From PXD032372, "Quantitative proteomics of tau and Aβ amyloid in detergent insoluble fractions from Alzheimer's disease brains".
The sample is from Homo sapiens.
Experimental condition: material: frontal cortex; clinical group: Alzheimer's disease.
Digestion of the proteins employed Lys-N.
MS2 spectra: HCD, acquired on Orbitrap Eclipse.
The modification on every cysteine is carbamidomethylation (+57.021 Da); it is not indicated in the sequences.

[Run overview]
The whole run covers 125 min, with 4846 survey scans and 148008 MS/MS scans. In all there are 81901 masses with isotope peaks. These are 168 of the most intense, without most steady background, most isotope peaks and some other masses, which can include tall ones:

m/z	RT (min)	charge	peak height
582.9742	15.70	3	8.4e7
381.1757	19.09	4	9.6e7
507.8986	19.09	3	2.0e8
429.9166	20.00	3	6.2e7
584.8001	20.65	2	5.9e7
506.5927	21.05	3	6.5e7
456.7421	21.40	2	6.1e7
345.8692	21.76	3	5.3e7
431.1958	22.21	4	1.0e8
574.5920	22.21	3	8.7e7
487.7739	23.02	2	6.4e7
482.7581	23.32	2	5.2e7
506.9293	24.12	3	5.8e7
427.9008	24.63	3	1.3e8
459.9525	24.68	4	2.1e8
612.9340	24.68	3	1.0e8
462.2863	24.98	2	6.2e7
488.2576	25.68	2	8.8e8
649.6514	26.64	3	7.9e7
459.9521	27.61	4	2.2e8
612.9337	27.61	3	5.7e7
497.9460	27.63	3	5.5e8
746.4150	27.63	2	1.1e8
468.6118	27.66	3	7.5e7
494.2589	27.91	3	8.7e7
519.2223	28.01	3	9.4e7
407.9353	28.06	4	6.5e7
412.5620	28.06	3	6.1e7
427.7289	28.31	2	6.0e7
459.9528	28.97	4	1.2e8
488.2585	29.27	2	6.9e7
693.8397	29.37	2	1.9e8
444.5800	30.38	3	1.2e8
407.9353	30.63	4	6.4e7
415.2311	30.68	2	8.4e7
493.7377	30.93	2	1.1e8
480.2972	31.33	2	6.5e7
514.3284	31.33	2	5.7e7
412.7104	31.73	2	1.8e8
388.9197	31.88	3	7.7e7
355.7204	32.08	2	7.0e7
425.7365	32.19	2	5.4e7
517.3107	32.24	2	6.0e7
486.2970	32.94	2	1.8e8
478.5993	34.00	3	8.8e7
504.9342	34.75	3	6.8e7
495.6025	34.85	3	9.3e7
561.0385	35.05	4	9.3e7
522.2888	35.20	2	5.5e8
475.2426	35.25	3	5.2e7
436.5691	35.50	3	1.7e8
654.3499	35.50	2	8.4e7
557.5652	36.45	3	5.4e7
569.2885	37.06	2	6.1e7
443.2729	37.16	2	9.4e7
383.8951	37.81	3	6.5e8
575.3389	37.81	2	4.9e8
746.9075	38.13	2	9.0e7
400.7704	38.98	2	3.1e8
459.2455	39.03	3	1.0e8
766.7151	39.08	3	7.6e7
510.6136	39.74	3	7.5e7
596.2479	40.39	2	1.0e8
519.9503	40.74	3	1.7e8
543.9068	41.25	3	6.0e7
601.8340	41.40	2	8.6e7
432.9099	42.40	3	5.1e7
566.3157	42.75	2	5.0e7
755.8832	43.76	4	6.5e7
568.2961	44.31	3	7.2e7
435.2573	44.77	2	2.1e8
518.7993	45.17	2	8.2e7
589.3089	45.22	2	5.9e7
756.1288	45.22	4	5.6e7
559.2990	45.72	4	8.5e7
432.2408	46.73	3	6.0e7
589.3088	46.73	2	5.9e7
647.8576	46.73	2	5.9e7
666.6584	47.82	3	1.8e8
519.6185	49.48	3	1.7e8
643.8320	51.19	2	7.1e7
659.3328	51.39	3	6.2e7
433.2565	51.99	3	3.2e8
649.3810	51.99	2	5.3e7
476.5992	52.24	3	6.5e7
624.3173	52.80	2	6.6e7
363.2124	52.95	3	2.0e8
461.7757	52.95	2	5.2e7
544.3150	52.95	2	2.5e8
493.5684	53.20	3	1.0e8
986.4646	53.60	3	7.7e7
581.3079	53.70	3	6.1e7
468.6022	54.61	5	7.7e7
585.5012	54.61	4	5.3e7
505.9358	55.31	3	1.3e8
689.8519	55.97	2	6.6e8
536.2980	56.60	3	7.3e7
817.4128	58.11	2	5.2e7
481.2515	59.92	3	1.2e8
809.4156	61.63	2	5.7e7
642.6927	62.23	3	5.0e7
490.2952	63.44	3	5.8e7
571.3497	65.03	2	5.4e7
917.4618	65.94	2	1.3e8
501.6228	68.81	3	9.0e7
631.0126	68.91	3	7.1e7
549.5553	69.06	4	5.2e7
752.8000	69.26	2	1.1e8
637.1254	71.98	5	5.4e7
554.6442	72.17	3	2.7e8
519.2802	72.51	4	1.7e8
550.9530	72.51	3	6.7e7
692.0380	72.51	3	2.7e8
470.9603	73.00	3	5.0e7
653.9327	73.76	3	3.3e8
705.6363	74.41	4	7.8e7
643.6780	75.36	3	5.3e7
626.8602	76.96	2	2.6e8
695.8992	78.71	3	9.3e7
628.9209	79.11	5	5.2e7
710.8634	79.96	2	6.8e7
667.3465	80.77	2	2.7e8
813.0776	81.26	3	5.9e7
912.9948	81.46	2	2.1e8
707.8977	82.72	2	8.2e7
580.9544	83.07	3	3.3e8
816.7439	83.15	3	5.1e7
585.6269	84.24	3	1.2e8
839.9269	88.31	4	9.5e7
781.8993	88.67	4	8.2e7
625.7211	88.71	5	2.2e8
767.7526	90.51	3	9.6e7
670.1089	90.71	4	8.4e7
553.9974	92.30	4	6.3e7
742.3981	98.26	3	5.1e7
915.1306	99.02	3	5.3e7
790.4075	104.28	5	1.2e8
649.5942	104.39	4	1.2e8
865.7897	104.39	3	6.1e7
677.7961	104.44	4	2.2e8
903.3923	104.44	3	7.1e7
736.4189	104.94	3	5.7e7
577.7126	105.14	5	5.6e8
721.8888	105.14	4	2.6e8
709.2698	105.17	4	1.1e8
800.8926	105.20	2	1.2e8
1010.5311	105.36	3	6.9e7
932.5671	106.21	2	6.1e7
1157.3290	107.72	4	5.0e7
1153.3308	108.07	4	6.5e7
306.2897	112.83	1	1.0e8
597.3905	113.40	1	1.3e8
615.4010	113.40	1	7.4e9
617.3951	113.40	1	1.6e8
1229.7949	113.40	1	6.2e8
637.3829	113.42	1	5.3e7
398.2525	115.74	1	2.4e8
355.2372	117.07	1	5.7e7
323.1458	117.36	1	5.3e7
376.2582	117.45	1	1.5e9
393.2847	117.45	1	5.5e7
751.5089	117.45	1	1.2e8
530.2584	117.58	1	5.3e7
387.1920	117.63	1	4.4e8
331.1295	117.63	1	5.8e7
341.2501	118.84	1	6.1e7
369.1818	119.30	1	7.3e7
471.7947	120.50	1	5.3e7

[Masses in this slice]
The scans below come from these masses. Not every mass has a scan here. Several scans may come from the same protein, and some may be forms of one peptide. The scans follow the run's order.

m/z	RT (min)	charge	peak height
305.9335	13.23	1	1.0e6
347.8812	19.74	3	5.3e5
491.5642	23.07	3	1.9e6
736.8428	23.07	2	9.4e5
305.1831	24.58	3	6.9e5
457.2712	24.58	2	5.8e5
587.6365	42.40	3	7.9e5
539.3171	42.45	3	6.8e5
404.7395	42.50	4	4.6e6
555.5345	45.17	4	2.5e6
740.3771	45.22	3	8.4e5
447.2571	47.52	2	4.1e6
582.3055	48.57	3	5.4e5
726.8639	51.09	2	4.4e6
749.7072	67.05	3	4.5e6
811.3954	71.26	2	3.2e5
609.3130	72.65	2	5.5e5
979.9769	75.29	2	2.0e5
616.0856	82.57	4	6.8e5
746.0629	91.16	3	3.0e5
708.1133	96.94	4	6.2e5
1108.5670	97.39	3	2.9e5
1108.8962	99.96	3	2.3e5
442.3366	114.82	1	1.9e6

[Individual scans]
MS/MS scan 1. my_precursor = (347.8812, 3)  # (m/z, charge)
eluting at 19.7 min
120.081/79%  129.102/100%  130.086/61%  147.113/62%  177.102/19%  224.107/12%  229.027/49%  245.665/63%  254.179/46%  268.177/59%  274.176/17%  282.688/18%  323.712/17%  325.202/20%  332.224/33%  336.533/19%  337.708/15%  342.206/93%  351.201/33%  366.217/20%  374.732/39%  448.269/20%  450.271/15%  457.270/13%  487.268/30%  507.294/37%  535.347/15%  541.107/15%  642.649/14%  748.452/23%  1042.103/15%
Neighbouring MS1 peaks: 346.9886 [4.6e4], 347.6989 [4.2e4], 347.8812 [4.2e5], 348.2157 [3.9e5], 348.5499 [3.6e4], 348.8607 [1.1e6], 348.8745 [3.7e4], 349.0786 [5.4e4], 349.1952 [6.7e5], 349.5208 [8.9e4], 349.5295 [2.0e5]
Sequence: KRIHGVGFK [confident]
Ion assignments: 120.081 [immonium F] | 129.102 [y1-H2O] | 130.086 [y1-NH3] | 147.113 [y1] | 268.177 [b4 2+] | 337.708 [b6-NH3 2+] | 342.206 [parent-NH3 3+] | 351.201 [y3] | 366.217 [b7-NH3 2+] | 374.732 [b7 2+] | 448.269 [b8 2+] | 450.271 [y4] | 457.270 [y8 2+] | 507.294 [y5] | 535.347 [b4] | 748.452 [b7]

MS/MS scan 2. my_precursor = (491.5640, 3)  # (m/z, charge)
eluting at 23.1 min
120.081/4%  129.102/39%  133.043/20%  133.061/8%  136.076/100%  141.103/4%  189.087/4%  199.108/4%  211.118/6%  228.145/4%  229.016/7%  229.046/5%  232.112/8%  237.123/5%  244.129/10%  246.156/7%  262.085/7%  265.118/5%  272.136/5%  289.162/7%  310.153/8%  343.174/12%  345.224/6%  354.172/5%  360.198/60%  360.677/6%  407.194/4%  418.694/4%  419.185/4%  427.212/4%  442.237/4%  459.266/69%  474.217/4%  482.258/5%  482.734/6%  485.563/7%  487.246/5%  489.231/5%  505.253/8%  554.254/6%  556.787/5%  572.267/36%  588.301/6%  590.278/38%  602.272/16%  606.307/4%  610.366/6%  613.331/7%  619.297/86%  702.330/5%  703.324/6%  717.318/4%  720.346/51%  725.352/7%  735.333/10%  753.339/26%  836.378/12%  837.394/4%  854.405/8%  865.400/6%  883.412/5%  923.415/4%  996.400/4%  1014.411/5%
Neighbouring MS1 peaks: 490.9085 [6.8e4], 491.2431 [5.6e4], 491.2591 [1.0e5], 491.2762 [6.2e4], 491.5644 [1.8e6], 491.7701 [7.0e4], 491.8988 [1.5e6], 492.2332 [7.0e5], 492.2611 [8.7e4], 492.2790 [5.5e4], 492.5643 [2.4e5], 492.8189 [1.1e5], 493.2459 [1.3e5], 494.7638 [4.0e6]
Sequence: KDSTGTYTCVARN [confident]
Ion assignments: 133.043 [immonium C(cam)] | 133.061 [y1] | 136.076 [immonium Y] | 189.087 [internal-ST] | 228.145 [internal-AR] | 237.123 [internal-TY-CO] | 244.129 [b2] | 262.085 [internal-TC] | 265.118 [internal-TY] | 272.136 [y2-NH3] | 289.162 [y2] | 310.153 [y5 2+] | 343.174 [y3-NH3] | 360.198 [y3] | 360.677 [y6 2+] | 418.694 [b8-H2O 2+] | 419.185 [b8-NH3 2+] | 442.237 [y4-NH3] | 459.266 [y4] | 485.563 [parent-H2O 3+] | 487.246 [internal-CVAR] | 489.231 [b5] | 572.267 [b6-H2O] | 590.278 [b6] | 602.272 [y5-NH3] | 619.297 [y5] | 702.330 [y6-H2O] | 703.324 [y6-NH3] | 720.346 [y6] | 735.333 [b7-H2O] | 753.339 [b7] | 836.378 [b8-H2O] | 865.400 [y7-H2O] | 883.412 [y7] | 996.400 [b9-H2O] | 1014.411 [b9]

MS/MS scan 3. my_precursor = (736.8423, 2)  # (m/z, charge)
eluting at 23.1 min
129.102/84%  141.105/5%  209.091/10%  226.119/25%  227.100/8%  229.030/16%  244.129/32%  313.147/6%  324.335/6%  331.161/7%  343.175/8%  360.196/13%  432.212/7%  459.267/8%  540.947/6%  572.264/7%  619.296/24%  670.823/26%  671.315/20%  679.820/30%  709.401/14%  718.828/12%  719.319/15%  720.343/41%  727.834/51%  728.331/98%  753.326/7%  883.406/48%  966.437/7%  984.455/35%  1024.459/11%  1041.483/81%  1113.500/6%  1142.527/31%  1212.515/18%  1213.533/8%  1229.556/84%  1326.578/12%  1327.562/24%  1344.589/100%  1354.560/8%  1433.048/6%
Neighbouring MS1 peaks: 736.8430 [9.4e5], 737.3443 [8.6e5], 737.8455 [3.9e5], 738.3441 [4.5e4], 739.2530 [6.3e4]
Same neutral mass as scan 2, in a different charge state and at about the same time. Shared peaks include scan 2's b2, b7, y3, y4, y5, y6 and y7.
Sequence: KDSTGTYTCVARN [confident]
Ion assignments: 226.119 [b2-H2O] | 227.100 [b2-NH3] | 244.129 [b2] | 313.147 [b3-H2O] | 331.161 [b3] | 343.175 [y3-NH3] | 360.196 [y3] | 432.212 [b4] | 459.267 [y4] | 572.264 [b6-H2O] | 619.296 [y5] | 670.823 [b12 2+] | 720.343 [y6] | 727.834 [parent-H2O 2+] | 728.331 [parent-NH3 2+] | 753.326 [b7] | 883.406 [y7] | 966.437 [y8-H2O] | 984.455 [y8] | 1024.459 [y9-NH3] | 1041.483 [y9] | 1113.500 [b10] | 1142.527 [y10] | 1212.515 [y11-NH3] | 1229.556 [y11] | 1326.578 [y12-H2O] | 1327.562 [y12-NH3] | 1344.589 [y12]

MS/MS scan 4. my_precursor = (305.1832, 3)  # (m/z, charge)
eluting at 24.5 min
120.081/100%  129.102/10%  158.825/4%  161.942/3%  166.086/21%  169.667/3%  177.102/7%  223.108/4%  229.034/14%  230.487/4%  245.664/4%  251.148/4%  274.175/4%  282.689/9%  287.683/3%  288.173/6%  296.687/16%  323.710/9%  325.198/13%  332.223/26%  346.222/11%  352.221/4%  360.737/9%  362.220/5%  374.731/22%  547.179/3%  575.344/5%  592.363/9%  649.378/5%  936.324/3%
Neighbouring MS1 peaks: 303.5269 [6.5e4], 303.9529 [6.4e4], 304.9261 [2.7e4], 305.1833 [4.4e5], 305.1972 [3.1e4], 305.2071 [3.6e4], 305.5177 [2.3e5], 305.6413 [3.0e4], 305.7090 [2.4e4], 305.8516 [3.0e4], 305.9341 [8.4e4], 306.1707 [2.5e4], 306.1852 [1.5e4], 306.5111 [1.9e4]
Sequence: KRIHGVGF [probable]
Ion assignments: 120.081 [immonium F] | 166.086 [y1] | 223.108 [y2] | 251.148 [internal-IH] | 287.683 [b5-H2O 2+] | 288.173 [b5-NH3 2+] | 296.687 [b5 2+] | 346.222 [b6 2+] | 374.731 [b7 2+] | 575.344 [b5-NH3] | 592.363 [b5]

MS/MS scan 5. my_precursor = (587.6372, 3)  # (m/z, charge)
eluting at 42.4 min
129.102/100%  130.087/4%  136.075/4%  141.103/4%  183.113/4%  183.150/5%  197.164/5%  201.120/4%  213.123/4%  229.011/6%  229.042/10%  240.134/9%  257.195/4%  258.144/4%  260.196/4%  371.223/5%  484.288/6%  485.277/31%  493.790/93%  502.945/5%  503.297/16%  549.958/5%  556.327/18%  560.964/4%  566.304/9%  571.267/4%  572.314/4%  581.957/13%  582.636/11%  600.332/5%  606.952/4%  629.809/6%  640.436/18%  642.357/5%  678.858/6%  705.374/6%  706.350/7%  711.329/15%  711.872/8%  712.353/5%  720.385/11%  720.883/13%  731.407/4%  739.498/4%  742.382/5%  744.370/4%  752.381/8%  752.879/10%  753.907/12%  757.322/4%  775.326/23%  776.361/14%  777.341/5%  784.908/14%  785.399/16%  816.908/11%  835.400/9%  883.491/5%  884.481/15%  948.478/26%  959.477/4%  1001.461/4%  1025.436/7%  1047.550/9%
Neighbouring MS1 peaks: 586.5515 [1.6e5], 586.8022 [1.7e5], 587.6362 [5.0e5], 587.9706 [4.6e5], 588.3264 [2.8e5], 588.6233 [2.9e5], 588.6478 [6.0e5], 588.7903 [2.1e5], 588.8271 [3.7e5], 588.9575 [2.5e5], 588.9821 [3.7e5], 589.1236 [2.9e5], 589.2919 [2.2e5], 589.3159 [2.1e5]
Sequence: KEM(+15.99)GTPDVRIDTRLN [probable]
Ion assignments: 240.134 [b2-H2O] | 258.144 [b2] | 484.288 [internal-DVRI] | 485.277 [y4-H2O] | 493.790 [y8 2+] | 503.297 [y4] | 566.304 [parent-CH4SO 3+] | 581.957 [parent-NH3 3+] | 629.809 [b11 2+] | 678.858 [y12 2+] | 711.329 [b7-CH4SO] | 720.385 [y13-CH4SO 2+] | 720.883 [y13-CH4SO 2+ isotope] | 731.407 [y6] | 752.381 [y13 2+] | 752.879 [y13 2+ isotope] | 757.322 [b7-H2O] | 775.326 [b7] | 784.908 [y14-CH4SO 2+] | 816.908 [y14 2+]

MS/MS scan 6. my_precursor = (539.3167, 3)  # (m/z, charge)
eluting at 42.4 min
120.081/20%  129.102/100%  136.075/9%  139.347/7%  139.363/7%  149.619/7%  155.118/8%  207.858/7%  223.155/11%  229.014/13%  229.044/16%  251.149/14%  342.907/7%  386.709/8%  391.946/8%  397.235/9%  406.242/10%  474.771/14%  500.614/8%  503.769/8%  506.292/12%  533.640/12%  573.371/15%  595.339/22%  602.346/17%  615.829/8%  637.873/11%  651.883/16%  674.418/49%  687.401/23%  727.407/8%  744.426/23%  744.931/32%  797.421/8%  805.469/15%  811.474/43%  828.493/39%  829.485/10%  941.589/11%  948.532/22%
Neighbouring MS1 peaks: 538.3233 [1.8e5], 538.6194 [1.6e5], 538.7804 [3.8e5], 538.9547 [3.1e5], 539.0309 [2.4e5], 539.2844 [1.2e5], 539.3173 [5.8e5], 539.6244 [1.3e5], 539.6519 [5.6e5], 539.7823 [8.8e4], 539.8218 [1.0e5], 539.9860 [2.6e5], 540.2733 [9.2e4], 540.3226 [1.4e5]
Sequence: KNALGAIHHTISVRV [confident]
Ion assignments: 397.235 [y7-H2O 2+] | 406.242 [y7 2+] | 474.771 [y8 2+] | 533.640 [parent-NH3 3+] | 573.371 [y5] | 595.339 [y11 2+] | 651.883 [y12 2+] | 674.418 [y6] | 687.401 [y13 2+] | 744.426 [y14 2+] | 744.931 [y14 2+ isotope] | 805.469 [b8] | 811.474 [y7] | 948.532 [y8]

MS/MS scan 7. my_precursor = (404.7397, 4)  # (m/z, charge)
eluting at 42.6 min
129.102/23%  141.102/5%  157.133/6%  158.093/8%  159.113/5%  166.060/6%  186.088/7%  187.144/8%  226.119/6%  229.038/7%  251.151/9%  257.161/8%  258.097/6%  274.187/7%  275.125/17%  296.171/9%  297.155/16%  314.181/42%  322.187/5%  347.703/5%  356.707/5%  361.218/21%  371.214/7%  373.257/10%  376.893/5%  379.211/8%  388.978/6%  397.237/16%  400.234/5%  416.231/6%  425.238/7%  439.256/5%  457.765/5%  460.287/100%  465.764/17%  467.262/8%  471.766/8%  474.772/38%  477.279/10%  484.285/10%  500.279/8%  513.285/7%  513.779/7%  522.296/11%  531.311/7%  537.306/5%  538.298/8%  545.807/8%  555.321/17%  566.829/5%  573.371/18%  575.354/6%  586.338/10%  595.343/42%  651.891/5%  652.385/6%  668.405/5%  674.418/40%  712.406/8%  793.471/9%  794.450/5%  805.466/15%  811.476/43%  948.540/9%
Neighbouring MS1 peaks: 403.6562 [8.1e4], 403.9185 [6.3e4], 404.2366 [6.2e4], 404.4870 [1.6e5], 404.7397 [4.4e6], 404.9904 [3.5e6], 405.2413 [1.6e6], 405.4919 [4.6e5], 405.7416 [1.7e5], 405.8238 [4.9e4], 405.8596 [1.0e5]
Same neutral mass as scan 6, at another charge and at about the same time. Shared peaks include that scan's b8, y5, y6, y7, y8, y8 2+, y11 2+ and y12 2+.
Sequence: KNALGAIHHTISVRV [confident]
Ion assignments: 158.093 [internal-NA-CO] | 186.088 [internal-NA] | 226.119 [b2-NH3] | 251.151 [internal-IH] | 257.161 [y2-NH3] | 274.187 [y2] | 275.125 [internal-HH] | 296.171 [b3-H2O] | 297.155 [b3-NH3] | 314.181 [b3] | 322.187 [internal-AIH] | 373.257 [y3] | 379.211 [internal-GAIH] | 397.237 [y11 3+] | 400.234 [parent-H2O 4+] | 460.287 [y4] | 465.764 [y8-H2O 2+] | 467.262 [b5-NH3] | 471.766 [b9 2+] | 474.772 [y8 2+] | 484.285 [b5] | 513.285 [b10-H2O 2+] | 513.779 [b10-NH3 2+] | 522.296 [b10 2+] | 531.311 [y9 2+] | 537.306 [b6-H2O] | 538.298 [b6-NH3] | 555.321 [b6] | 566.829 [y10 2+] | 573.371 [y5] | 586.338 [y11-H2O 2+] | 595.343 [y11 2+] | 651.891 [y12 2+] | 668.405 [b7] | 674.418 [y6] | 793.471 [y7-H2O] | 794.450 [y7-NH3] | 805.466 [b8] | 811.476 [y7] | 948.540 [y8]

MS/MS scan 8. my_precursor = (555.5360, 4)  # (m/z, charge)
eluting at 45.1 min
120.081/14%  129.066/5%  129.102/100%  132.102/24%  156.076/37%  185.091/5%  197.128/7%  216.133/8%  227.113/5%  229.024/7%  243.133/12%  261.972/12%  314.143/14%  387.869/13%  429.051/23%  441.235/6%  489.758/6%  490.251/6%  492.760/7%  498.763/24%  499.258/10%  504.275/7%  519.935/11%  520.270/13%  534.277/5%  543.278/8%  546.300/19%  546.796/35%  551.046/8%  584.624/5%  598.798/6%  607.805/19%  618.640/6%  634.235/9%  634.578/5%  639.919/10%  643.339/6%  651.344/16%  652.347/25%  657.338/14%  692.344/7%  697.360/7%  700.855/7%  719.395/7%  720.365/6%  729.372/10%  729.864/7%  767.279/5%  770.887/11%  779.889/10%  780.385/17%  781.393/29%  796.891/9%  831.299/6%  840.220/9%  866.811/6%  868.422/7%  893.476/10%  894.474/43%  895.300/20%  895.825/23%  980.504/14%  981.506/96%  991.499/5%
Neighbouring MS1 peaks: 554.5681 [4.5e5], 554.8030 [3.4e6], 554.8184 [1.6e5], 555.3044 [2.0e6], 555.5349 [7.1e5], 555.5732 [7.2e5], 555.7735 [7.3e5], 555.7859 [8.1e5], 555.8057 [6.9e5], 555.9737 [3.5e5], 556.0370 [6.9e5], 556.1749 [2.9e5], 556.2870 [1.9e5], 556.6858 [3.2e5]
Sequence: KPGLWHHQTEVSGTQTTAQL [confident]
Ion assignments: 132.102 [y1] | 243.133 [y2-NH3] | 492.760 [b8 2+] | 534.277 [b9-H2O 2+] | 543.278 [b9 2+] | 598.798 [b10-H2O 2+] | 607.805 [b10 2+] | 643.339 [y6-H2O] | 657.338 [b11 2+] | 692.344 [b12-NH3 2+] | 700.855 [b12 2+] | 719.395 [b6] | 720.365 [b13-H2O 2+] | 729.372 [b13 2+] | 770.887 [b14-H2O 2+] | 779.889 [b14 2+]
Probable co-eluting peptide: KSLEFSERL, charge 2, m/z 554.80; its peaks: 216.133 [b2] | 504.275 [y4] | 651.344 [y5] | 780.385 [y6] | 893.476 [y7] | 980.504 [y8]

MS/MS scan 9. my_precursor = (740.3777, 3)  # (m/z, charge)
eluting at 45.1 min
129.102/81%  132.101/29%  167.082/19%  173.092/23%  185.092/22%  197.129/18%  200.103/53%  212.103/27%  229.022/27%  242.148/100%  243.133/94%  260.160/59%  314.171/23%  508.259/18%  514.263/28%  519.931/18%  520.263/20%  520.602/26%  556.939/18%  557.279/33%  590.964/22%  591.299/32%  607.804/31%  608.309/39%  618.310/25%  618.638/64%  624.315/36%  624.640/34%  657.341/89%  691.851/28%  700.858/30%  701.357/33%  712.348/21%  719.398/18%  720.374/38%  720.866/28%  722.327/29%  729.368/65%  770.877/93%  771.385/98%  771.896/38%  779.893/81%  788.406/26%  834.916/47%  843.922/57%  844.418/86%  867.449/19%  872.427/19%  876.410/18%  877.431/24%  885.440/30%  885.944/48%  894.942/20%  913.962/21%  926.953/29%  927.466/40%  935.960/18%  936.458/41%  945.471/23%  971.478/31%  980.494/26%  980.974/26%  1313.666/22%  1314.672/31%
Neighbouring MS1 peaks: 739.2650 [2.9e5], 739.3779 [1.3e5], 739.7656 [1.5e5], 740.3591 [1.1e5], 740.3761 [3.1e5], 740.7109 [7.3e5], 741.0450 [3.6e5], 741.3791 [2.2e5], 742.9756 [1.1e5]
The same neutral mass as scan 8, in a different charge state and at about the same time. Shared peaks include scan 8's b6, b10 2+, b11 2+, b12 2+, b13 2+, b14 2+ and y1.
Sequence: KPGLWHHQTEVSGTQTTAQL [probable]
Ion assignments: 132.101 [y1] | 173.092 [internal-TA] | 200.103 [internal-AQ] | 242.148 [y2-H2O] | 243.133 [y2-NH3] | 260.160 [y2] | 314.171 [y3-NH3] | 591.299 [internal-PGLWH] | 607.804 [b10 2+] | 608.309 [b10 2+ isotope] | 657.341 [b11 2+] | 691.851 [b12-H2O 2+] | 700.858 [b12 2+] | 701.357 [b12 2+ isotope] | 719.398 [b6] | 729.368 [b13 2+] | 770.877 [b14-H2O 2+] | 771.385 [b14-NH3 2+] | 779.893 [b14 2+] | 834.916 [b15-H2O 2+] | 843.922 [b15 2+] | 844.418 [b15 2+ isotope] | 885.440 [b16-H2O 2+] | 885.944 [b16-H2O 2+ isotope] | 935.960 [b17-H2O 2+] | 936.458 [b17-NH3 2+] | 971.478 [b18-H2O 2+] | 980.494 [b18 2+] | 1313.666 [b11] | 1314.672 [b11 isotope]

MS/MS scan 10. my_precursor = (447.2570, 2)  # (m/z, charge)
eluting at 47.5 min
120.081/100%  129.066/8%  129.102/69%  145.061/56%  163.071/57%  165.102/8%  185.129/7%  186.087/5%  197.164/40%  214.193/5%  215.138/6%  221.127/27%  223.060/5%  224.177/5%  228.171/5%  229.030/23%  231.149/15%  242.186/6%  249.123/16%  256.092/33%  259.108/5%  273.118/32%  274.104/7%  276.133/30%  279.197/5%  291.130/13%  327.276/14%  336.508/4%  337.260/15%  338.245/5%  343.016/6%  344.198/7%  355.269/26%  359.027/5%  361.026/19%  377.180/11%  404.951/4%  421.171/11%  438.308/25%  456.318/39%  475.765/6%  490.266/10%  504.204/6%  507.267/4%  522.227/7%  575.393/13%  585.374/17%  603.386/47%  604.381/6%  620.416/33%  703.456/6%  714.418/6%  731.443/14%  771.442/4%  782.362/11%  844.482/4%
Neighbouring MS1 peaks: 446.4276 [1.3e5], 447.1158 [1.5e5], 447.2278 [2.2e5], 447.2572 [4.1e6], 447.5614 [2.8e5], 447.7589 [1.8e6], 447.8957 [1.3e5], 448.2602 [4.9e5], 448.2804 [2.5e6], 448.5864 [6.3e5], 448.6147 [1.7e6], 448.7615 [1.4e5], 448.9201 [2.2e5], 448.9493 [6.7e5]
Sequence: KILTFQGS [confident]
Ion assignments: 120.081 [immonium F] | 145.061 [y2-H2O] | 163.071 [y2] | 186.087 [internal-QG] | 214.193 [a2] | 215.138 [internal-LT] | 221.127 [internal-TF-CO] | 224.177 [b2-H2O] | 242.186 [b2] | 249.123 [internal-TF] | 273.118 [y3-H2O] | 274.104 [y3-NH3] | 276.133 [internal-FQ] | 291.130 [y3] | 327.276 [a3] | 337.260 [b3-H2O] | 338.245 [b3-NH3] | 355.269 [b3] | 377.180 [internal-TFQ] | 421.171 [y4-NH3] | 438.308 [b4-H2O] | 456.318 [b4] | 490.266 [internal-LTFQ] | 575.393 [a5] | 585.374 [b5-H2O] | 603.386 [b5] | 714.418 [b6-NH3] | 731.443 [b6] | 771.442 [b7-NH3]

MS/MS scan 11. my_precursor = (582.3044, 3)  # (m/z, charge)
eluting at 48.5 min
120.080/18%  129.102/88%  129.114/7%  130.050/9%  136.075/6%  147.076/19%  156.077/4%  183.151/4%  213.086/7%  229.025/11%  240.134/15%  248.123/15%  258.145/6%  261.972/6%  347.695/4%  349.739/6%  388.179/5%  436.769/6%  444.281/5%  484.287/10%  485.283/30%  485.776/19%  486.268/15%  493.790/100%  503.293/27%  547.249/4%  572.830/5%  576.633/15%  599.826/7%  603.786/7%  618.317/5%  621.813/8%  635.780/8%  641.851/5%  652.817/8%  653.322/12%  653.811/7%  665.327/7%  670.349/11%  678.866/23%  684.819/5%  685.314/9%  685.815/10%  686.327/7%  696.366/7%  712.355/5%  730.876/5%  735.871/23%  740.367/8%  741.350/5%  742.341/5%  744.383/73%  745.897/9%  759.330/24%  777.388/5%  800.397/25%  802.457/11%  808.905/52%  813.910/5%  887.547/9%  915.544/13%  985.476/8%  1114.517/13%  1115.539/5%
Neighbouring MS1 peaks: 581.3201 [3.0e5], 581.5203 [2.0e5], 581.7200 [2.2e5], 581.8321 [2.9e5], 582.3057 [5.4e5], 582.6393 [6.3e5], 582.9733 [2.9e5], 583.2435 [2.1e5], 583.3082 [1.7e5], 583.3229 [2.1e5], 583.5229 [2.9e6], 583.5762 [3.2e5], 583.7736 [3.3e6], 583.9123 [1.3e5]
Compared with scan 5, the neutral mass is about 16.00 Da lighter. Recurring here: scan 5's b2, y4, y8 2+ and y12 2+. Shifted by that mass, divided by the ion's charge: that scan's b7 to 759.330, b11 2+ to 621.813, y13 2+ to 744.383, y14 2+ to 808.905.
Sequence: KEMGTPDVRIDTRLN [confident]
Ion assignments: 129.114 [immonium R] | 213.086 [internal-PD] | 240.134 [b2-H2O] | 258.145 [b2] | 484.287 [internal-DVRI] | 485.283 [y4-H2O] | 486.268 [y4-NH3] | 493.790 [y8 2+] | 503.293 [y4] | 547.249 [b5] | 576.633 [parent-NH3 3+] | 599.826 [y10 2+] | 618.317 [y5] | 621.813 [b11 2+] | 641.851 [y11-NH3 2+] | 670.349 [y12-NH3 2+] | 678.866 [y12 2+] | 696.366 [internal-PDVRID] | 735.871 [y13-NH3 2+] | 744.383 [y13 2+] | 759.330 [b7] | 800.397 [y14-NH3 2+] | 808.905 [y14 2+]

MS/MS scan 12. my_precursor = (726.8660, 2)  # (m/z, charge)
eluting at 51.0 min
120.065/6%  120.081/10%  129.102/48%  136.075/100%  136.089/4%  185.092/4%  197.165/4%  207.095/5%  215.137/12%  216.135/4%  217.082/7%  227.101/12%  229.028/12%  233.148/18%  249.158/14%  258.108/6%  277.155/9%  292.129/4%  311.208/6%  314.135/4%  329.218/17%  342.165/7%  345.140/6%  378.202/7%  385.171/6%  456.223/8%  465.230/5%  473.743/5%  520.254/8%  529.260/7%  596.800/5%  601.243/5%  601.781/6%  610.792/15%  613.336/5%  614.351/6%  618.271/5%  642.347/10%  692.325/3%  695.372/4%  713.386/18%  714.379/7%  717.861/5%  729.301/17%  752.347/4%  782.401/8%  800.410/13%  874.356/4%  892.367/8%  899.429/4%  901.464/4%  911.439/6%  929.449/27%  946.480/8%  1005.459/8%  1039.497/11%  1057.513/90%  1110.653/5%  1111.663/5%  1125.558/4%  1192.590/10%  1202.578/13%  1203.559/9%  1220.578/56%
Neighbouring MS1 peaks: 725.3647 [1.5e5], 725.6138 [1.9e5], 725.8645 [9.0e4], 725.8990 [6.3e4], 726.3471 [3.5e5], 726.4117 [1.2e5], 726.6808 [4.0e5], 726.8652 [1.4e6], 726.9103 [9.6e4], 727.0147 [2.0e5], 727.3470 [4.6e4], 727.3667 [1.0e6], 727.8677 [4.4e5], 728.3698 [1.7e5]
Sequence: KSLPSEASEQYLT [confident]
Ion assignments: 120.065 [y1] | 136.075 [immonium Y] | 185.092 [internal-PS] | 215.137 [y2-H2O] | 216.135 [b2] | 217.082 [internal-SE] | 233.148 [y2] | 249.158 [internal-YL-CO] | 258.108 [internal-EQ] | 277.155 [internal-YL] | 292.129 [internal-QY] | 311.208 [b3-H2O] | 314.135 [internal-PSE] | 329.218 [b3] | 345.140 [internal-SEQ] | 378.202 [y3-H2O] | 385.171 [internal-PSEA] | 456.223 [b9-H2O 2+] | 465.230 [b9 2+] | 520.254 [b10-H2O 2+] | 529.260 [b10 2+] | 601.243 [internal-PSEASE] | 601.781 [b11-H2O 2+] | 610.792 [b11 2+] | 614.351 [a6] | 642.347 [b6] | 695.372 [b7-H2O] | 713.386 [b7] | 717.861 [parent-H2O 2+] | 782.401 [b8-H2O] | 800.410 [b8] | 901.464 [a9] | 911.439 [b9-H2O] | 929.449 [b9] | 1039.497 [b10-H2O] | 1057.513 [b10] | 1202.578 [b11-H2O] | 1203.559 [b11-NH3] | 1220.578 [b11]

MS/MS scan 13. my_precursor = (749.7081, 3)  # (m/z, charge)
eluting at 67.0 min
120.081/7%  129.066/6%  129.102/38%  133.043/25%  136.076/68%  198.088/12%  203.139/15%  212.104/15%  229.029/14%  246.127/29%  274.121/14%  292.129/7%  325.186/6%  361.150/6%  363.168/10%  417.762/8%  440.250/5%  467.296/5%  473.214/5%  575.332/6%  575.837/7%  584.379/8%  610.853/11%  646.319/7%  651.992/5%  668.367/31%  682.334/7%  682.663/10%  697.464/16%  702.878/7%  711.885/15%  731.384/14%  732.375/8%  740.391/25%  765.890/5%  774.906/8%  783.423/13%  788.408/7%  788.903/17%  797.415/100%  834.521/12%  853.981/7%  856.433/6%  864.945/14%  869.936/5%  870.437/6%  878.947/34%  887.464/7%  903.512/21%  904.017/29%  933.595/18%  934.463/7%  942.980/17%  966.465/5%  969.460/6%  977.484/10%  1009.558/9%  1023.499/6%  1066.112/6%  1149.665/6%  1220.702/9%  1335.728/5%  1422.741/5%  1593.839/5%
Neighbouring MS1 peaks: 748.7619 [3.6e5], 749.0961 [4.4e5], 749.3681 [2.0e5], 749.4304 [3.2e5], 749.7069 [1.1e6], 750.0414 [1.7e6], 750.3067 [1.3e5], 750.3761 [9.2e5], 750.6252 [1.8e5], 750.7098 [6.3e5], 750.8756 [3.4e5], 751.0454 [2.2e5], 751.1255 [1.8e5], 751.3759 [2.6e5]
Sequence: KTLQIIHVSEADSGNYQCIA [confident]
Ion assignments: 133.043 [immonium C(cam)] | 136.076 [immonium Y] | 203.139 [y2] | 246.127 [internal-CI-CO] | 274.121 [internal-CI] | 292.129 [internal-YQ] | 363.168 [y3] | 417.762 [b7 2+] | 467.296 [b8 2+] | 473.214 [y4-H2O] | 575.332 [b10 2+] | 575.837 [b10 2+ isotope] | 584.379 [b5] | 610.853 [b11 2+] | 668.367 [b12 2+] | 697.464 [b6] | 702.878 [b13-H2O 2+] | 711.885 [b13 2+] | 731.384 [b14-H2O 2+] | 740.391 [b14 2+] | 788.408 [b15-H2O 2+] | 788.903 [b15-NH3 2+] | 797.415 [b15 2+] | 834.521 [b7] | 869.936 [b16-H2O 2+] | 870.437 [b16-NH3 2+] | 878.947 [b16 2+] | 933.595 [b8] | 934.463 [b17-NH3 2+] | 942.980 [b17 2+] | 1149.665 [b10] | 1220.702 [b11] | 1335.728 [b12] | 1422.741 [b13] | 1593.839 [b15]

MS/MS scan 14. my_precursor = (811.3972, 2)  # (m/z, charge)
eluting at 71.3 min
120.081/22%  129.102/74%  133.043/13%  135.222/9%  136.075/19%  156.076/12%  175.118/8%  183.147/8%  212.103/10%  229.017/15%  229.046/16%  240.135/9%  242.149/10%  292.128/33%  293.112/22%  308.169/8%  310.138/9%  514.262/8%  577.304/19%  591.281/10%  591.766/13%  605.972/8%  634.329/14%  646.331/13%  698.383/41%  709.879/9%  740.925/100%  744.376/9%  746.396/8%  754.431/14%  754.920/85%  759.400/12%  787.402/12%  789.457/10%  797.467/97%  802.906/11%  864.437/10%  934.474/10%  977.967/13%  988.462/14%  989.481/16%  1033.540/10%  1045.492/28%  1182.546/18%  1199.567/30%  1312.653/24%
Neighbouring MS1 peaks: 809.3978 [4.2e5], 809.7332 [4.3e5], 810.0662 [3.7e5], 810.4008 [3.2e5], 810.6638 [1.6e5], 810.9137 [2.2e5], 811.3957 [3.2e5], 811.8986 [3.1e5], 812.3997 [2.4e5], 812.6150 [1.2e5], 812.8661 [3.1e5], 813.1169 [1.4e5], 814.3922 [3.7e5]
Sequence: KPLN(+0.98)GFESNGPGLQY [likely]
Ion assignments: 120.081 [immonium F] | 136.075 [immonium Y] | 212.103 [internal-GPG] | 292.128 [y2-H2O] | 293.112 [y2-NH3] | 310.138 [y2] | 577.304 [y5] | 591.281 [b12-H2O 2+] | 591.766 [b12-NH3 2+] | 634.329 [y6] | 759.400 [a7] | 787.402 [b7] | 988.462 [b9] | 1045.492 [b10] | 1182.546 [b12-NH3] | 1199.567 [b12] | 1312.653 [b13]

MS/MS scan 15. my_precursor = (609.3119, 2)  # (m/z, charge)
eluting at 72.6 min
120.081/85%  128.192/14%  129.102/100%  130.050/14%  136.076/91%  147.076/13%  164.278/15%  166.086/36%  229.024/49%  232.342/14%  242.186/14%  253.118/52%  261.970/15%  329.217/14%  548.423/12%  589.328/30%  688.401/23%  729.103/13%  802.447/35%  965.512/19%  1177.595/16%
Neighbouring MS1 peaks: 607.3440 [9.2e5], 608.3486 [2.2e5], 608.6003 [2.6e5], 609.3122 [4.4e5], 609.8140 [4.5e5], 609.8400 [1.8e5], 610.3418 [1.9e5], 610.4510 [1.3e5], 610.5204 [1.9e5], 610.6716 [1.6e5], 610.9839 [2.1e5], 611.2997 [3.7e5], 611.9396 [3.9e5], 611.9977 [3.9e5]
Sequence: KLSPYVNYSF [confident]
Ion assignments: 120.081 [immonium F] | 136.076 [immonium Y] | 166.086 [y1] | 242.186 [b2] | 253.118 [y2] | 329.217 [b3] | 589.328 [b5] | 688.401 [b6] | 802.447 [b7] | 965.512 [b8]

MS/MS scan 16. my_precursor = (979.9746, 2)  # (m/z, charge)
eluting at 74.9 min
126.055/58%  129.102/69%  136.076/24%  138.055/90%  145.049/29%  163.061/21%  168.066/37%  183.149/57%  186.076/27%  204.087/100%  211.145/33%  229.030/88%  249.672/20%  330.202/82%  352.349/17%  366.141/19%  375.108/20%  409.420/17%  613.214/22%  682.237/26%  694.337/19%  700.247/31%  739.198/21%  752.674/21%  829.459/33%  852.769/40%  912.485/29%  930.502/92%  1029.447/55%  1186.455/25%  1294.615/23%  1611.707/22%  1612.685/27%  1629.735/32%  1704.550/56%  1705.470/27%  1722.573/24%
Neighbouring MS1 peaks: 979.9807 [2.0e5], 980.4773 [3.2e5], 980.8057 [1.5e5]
Sequence: KSVQLSWTPGDDNNSPIT [possible]
Ion assignments: 330.202 [y3] | 829.459 [b7] | 912.485 [b8-H2O] | 930.502 [b8] | 1029.447 [y10] | 1629.735 [b15]

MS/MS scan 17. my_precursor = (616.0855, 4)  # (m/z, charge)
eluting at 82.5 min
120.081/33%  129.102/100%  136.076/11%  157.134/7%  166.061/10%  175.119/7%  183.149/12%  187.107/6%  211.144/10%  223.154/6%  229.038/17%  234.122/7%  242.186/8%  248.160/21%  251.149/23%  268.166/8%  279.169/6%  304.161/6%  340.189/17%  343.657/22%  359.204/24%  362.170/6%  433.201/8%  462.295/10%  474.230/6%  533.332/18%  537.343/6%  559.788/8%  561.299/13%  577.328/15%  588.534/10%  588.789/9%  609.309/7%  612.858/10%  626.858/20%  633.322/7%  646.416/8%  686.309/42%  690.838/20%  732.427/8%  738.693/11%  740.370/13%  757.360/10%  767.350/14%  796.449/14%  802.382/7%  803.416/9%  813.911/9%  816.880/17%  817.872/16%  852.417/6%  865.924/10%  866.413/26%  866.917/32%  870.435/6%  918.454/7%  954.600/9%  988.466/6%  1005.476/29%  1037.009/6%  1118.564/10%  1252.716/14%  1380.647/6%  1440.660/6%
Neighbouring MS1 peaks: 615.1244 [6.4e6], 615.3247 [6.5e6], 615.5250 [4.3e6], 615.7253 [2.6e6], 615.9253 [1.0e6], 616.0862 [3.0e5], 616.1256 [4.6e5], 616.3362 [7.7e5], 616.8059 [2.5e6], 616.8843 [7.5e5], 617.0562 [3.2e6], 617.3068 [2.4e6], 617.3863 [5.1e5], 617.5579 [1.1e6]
Sequence: KPRISWLTNGVPIEIAPDDPSR [probable]
Ion assignments: 175.119 [y1] | 340.189 [internal-PIE] | 343.657 [y6 2+] | 359.204 [y3] | 474.230 [y4] | 577.328 [b10 2+] | 626.858 [b11 2+] | 686.309 [y6] | 740.370 [y14 2+] | 796.449 [b14 2+] | 852.417 [y8-H2O] | 870.435 [y8] | 1252.716 [b11]

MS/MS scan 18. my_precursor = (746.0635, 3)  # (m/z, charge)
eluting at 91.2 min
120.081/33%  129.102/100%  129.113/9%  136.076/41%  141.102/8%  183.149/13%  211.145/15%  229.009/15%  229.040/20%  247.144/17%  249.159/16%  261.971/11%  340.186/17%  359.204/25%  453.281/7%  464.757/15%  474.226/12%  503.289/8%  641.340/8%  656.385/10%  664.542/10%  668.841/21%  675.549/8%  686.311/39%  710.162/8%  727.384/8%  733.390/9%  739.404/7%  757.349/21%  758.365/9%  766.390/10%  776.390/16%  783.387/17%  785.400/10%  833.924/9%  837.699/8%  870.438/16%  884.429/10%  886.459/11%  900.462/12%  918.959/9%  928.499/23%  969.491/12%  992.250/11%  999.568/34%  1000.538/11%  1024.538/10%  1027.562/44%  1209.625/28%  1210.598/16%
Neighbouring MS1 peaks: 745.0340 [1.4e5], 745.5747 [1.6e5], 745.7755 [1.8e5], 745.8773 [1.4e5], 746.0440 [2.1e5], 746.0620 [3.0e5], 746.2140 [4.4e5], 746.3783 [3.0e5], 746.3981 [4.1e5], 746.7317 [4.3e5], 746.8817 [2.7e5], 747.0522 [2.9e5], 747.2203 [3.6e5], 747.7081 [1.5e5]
Compared with scan 17, the neutral mass is about 225.14 Da lighter. Shared peaks include that scan's y3, y4, y6 and y8. Moved by the same mass, divided by the ion's charge: scan 17's b10 2+ to 464.757 (b8 2+ here), b11 to 1027.562 (b9 here).
Sequence: RISWLTNGVPIEIAPDDPSR [probable]
Ion assignments: 129.113 [a1] | 340.186 [internal-PIE] | 359.204 [y3] | 464.757 [b8 2+] | 474.226 [y4] | 656.385 [b5] | 686.311 [y6] | 757.349 [y7] | 870.438 [y8] | 928.499 [b8] | 999.568 [a9] | 1027.562 [b9] | 1209.625 [y11]

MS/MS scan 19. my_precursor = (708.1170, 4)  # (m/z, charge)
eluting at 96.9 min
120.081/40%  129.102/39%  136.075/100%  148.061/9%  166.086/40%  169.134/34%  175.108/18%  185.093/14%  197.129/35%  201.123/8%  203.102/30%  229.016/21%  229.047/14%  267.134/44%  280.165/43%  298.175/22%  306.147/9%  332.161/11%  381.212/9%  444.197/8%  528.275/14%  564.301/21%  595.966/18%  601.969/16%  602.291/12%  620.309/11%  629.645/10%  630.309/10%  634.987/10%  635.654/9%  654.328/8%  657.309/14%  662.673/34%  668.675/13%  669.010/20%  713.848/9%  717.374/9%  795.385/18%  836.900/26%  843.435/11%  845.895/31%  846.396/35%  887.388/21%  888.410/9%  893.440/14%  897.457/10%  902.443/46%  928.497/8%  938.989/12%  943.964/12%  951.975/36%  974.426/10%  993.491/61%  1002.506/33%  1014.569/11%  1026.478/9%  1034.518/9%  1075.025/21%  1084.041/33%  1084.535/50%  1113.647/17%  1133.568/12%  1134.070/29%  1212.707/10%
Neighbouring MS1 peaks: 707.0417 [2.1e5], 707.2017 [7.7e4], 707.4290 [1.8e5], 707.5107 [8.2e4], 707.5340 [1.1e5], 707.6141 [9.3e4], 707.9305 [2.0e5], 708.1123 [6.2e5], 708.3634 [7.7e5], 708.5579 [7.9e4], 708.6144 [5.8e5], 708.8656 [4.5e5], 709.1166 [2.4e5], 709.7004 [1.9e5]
Sequence: KRNEDEDSPNKLYTLVTYVPVTTF [probable]
Ion assignments: 120.081 [immonium F] | 136.075 [immonium Y] | 166.086 [y1] | 169.134 [internal-VP-CO] | 175.108 [internal-TT-CO] | 185.093 [internal-SP] | 197.129 [internal-VP] | 201.123 [internal-VT] | 203.102 [internal-TT] | 267.134 [y2] | 280.165 [internal-PVT-H2O] | 298.175 [internal-PVT] | 444.197 [b7 2+] | 564.301 [y5] | 601.969 [b15 3+] | 634.987 [b16 3+] | 657.309 [b11 2+] | 668.675 [b17 3+] | 669.010 [b17 3+ isotope] | 713.848 [b12 2+] | 795.385 [b13 2+] | 836.900 [b14-H2O 2+] | 845.895 [b14 2+] | 846.396 [b14 2+ isotope] | 887.388 [b7] | 893.440 [b15-H2O 2+] | 902.443 [b15 2+] | 928.497 [y16 2+] | 951.975 [b16 2+] | 974.426 [b8] | 993.491 [b17-H2O 2+] | 1002.506 [b17 2+] | 1075.025 [b18-H2O 2+] | 1084.041 [b18 2+] | 1084.535 [b18 2+ isotope] | 1133.568 [b19 2+] | 1134.070 [b19 2+ isotope]

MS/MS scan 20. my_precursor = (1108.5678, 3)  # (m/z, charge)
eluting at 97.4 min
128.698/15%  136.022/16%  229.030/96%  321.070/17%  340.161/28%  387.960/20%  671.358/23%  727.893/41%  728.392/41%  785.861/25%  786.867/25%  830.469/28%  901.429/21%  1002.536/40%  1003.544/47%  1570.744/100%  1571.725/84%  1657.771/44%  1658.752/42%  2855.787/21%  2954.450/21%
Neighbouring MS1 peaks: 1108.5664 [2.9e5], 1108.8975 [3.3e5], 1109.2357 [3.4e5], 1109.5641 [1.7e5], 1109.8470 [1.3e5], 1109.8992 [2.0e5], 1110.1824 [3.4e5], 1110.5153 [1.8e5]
Sequence: KAAPYWITAPQNLVLSPGEDGTLICRANGNP [possible]
Ion assignments: 340.161 [internal-PQN] | 671.358 [b12 2+] | 727.893 [b13 2+] | 728.392 [b13 2+ isotope] | 785.861 [y15 2+] | 830.469 [b7] | 901.429 [y8] | 1002.536 [b9] | 1003.544 [b9 isotope] | 1570.744 [y15] | 1657.771 [y16]

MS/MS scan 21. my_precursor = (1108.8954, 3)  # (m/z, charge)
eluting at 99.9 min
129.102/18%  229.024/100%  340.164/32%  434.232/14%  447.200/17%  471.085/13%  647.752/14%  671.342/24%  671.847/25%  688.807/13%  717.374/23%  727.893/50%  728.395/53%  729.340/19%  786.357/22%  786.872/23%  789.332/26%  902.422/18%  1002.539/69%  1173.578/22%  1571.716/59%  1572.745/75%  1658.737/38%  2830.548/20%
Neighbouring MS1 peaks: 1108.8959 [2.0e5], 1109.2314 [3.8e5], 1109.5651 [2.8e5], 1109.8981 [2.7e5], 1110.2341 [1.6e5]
Sequence: KAAPYWITAPQNLVLSPGEDGTLICRAN(+0.98)GNP [likely] / KAAPYWITAPQNLVLSPGEDGTLICRANGN(+0.98)P [unlikely]
The peaks do not settle the modification site.
Ion assignments (top candidate): 340.164 [internal-PQN] | 447.200 [internal-PYW] | 671.342 [b12 2+] | 671.847 [b12 2+ isotope] | 717.374 [b6] | 727.893 [b13 2+] | 728.395 [b13 2+ isotope] | 786.357 [y15 2+] | 789.332 [y7] | 902.422 [y8] | 1002.539 [b9] | 1173.578 [y11] | 1571.716 [y15] | 1658.737 [y16]

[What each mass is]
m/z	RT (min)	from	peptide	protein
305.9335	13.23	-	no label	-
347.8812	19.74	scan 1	KRIHGVGFK	RPL31
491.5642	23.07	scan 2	KDSTGTYTCVARN	NRCAM
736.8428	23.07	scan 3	KDSTGTYTCVARN	NRCAM
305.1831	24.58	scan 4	KRIHGVGF	RPL31
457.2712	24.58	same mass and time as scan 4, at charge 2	KRIHGVGF	RPL31
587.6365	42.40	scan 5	KEM(+15.99)GTPDVRIDTRLN	RPL31
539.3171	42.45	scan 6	KNALGAIHHTISVRV	NRCAM
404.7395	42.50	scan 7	KNALGAIHHTISVRV	NRCAM
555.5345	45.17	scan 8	KPGLWHHQTEVSGTQTTAQL	NRCAM
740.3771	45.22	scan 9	KPGLWHHQTEVSGTQTTAQL	NRCAM
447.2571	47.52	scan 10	KILTFQGS	NRCAM
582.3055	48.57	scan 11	KEMGTPDVRIDTRLN	RPL31
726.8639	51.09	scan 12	KSLPSEASEQYLT	NRCAM
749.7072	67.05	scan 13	KTLQIIHVSEADSGNYQCIA	NRCAM
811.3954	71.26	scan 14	KPLN(+0.98)GFESNGPGLQY (uncertain)	NRCAM, if the peptide is right
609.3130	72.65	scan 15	KLSPYVNYSF	NRCAM
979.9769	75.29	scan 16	KSVQLSWTPGDDNNSPIT (uncertain)	NRCAM, if the peptide is right
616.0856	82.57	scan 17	KPRISWLTNGVPIEIAPDDPSR	NRCAM
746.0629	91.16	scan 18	RISWLTNGVPIEIAPDDPSR	NRCAM
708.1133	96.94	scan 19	KRNEDEDSPNKLYTLVTYVPVTTF	RPL31
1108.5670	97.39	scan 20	KAAPYWITAPQNLVLSPGEDGTLICRANGNP (uncertain)	NRCAM, if the peptide is right
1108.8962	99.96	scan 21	KAAPYWITAPQNLVLSPGEDGTLICRAN(+0.98)GNP (site uncertain)	NRCAM
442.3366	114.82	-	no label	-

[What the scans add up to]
- Scans 1, 4, 5, 11 and 19: 4 peptides of Large ribosomal subunit protein eL31 (RPL31, P62899). These scans cover residues 31-39, 55-69 and 91-114 of its 125 residues.
- Scans 2, 3, 6, 7, 8, 9, 10, 12, 13, 15, 17, 18 and 21: 10 peptides of Neuronal cell adhesion molecule (NRCAM, Q92823). These scans cover residues 323-410, 517-529, 690-719, 729-741 and 902-909 of its 1304 residues. Scans 14, 16 and 20 may belong here too.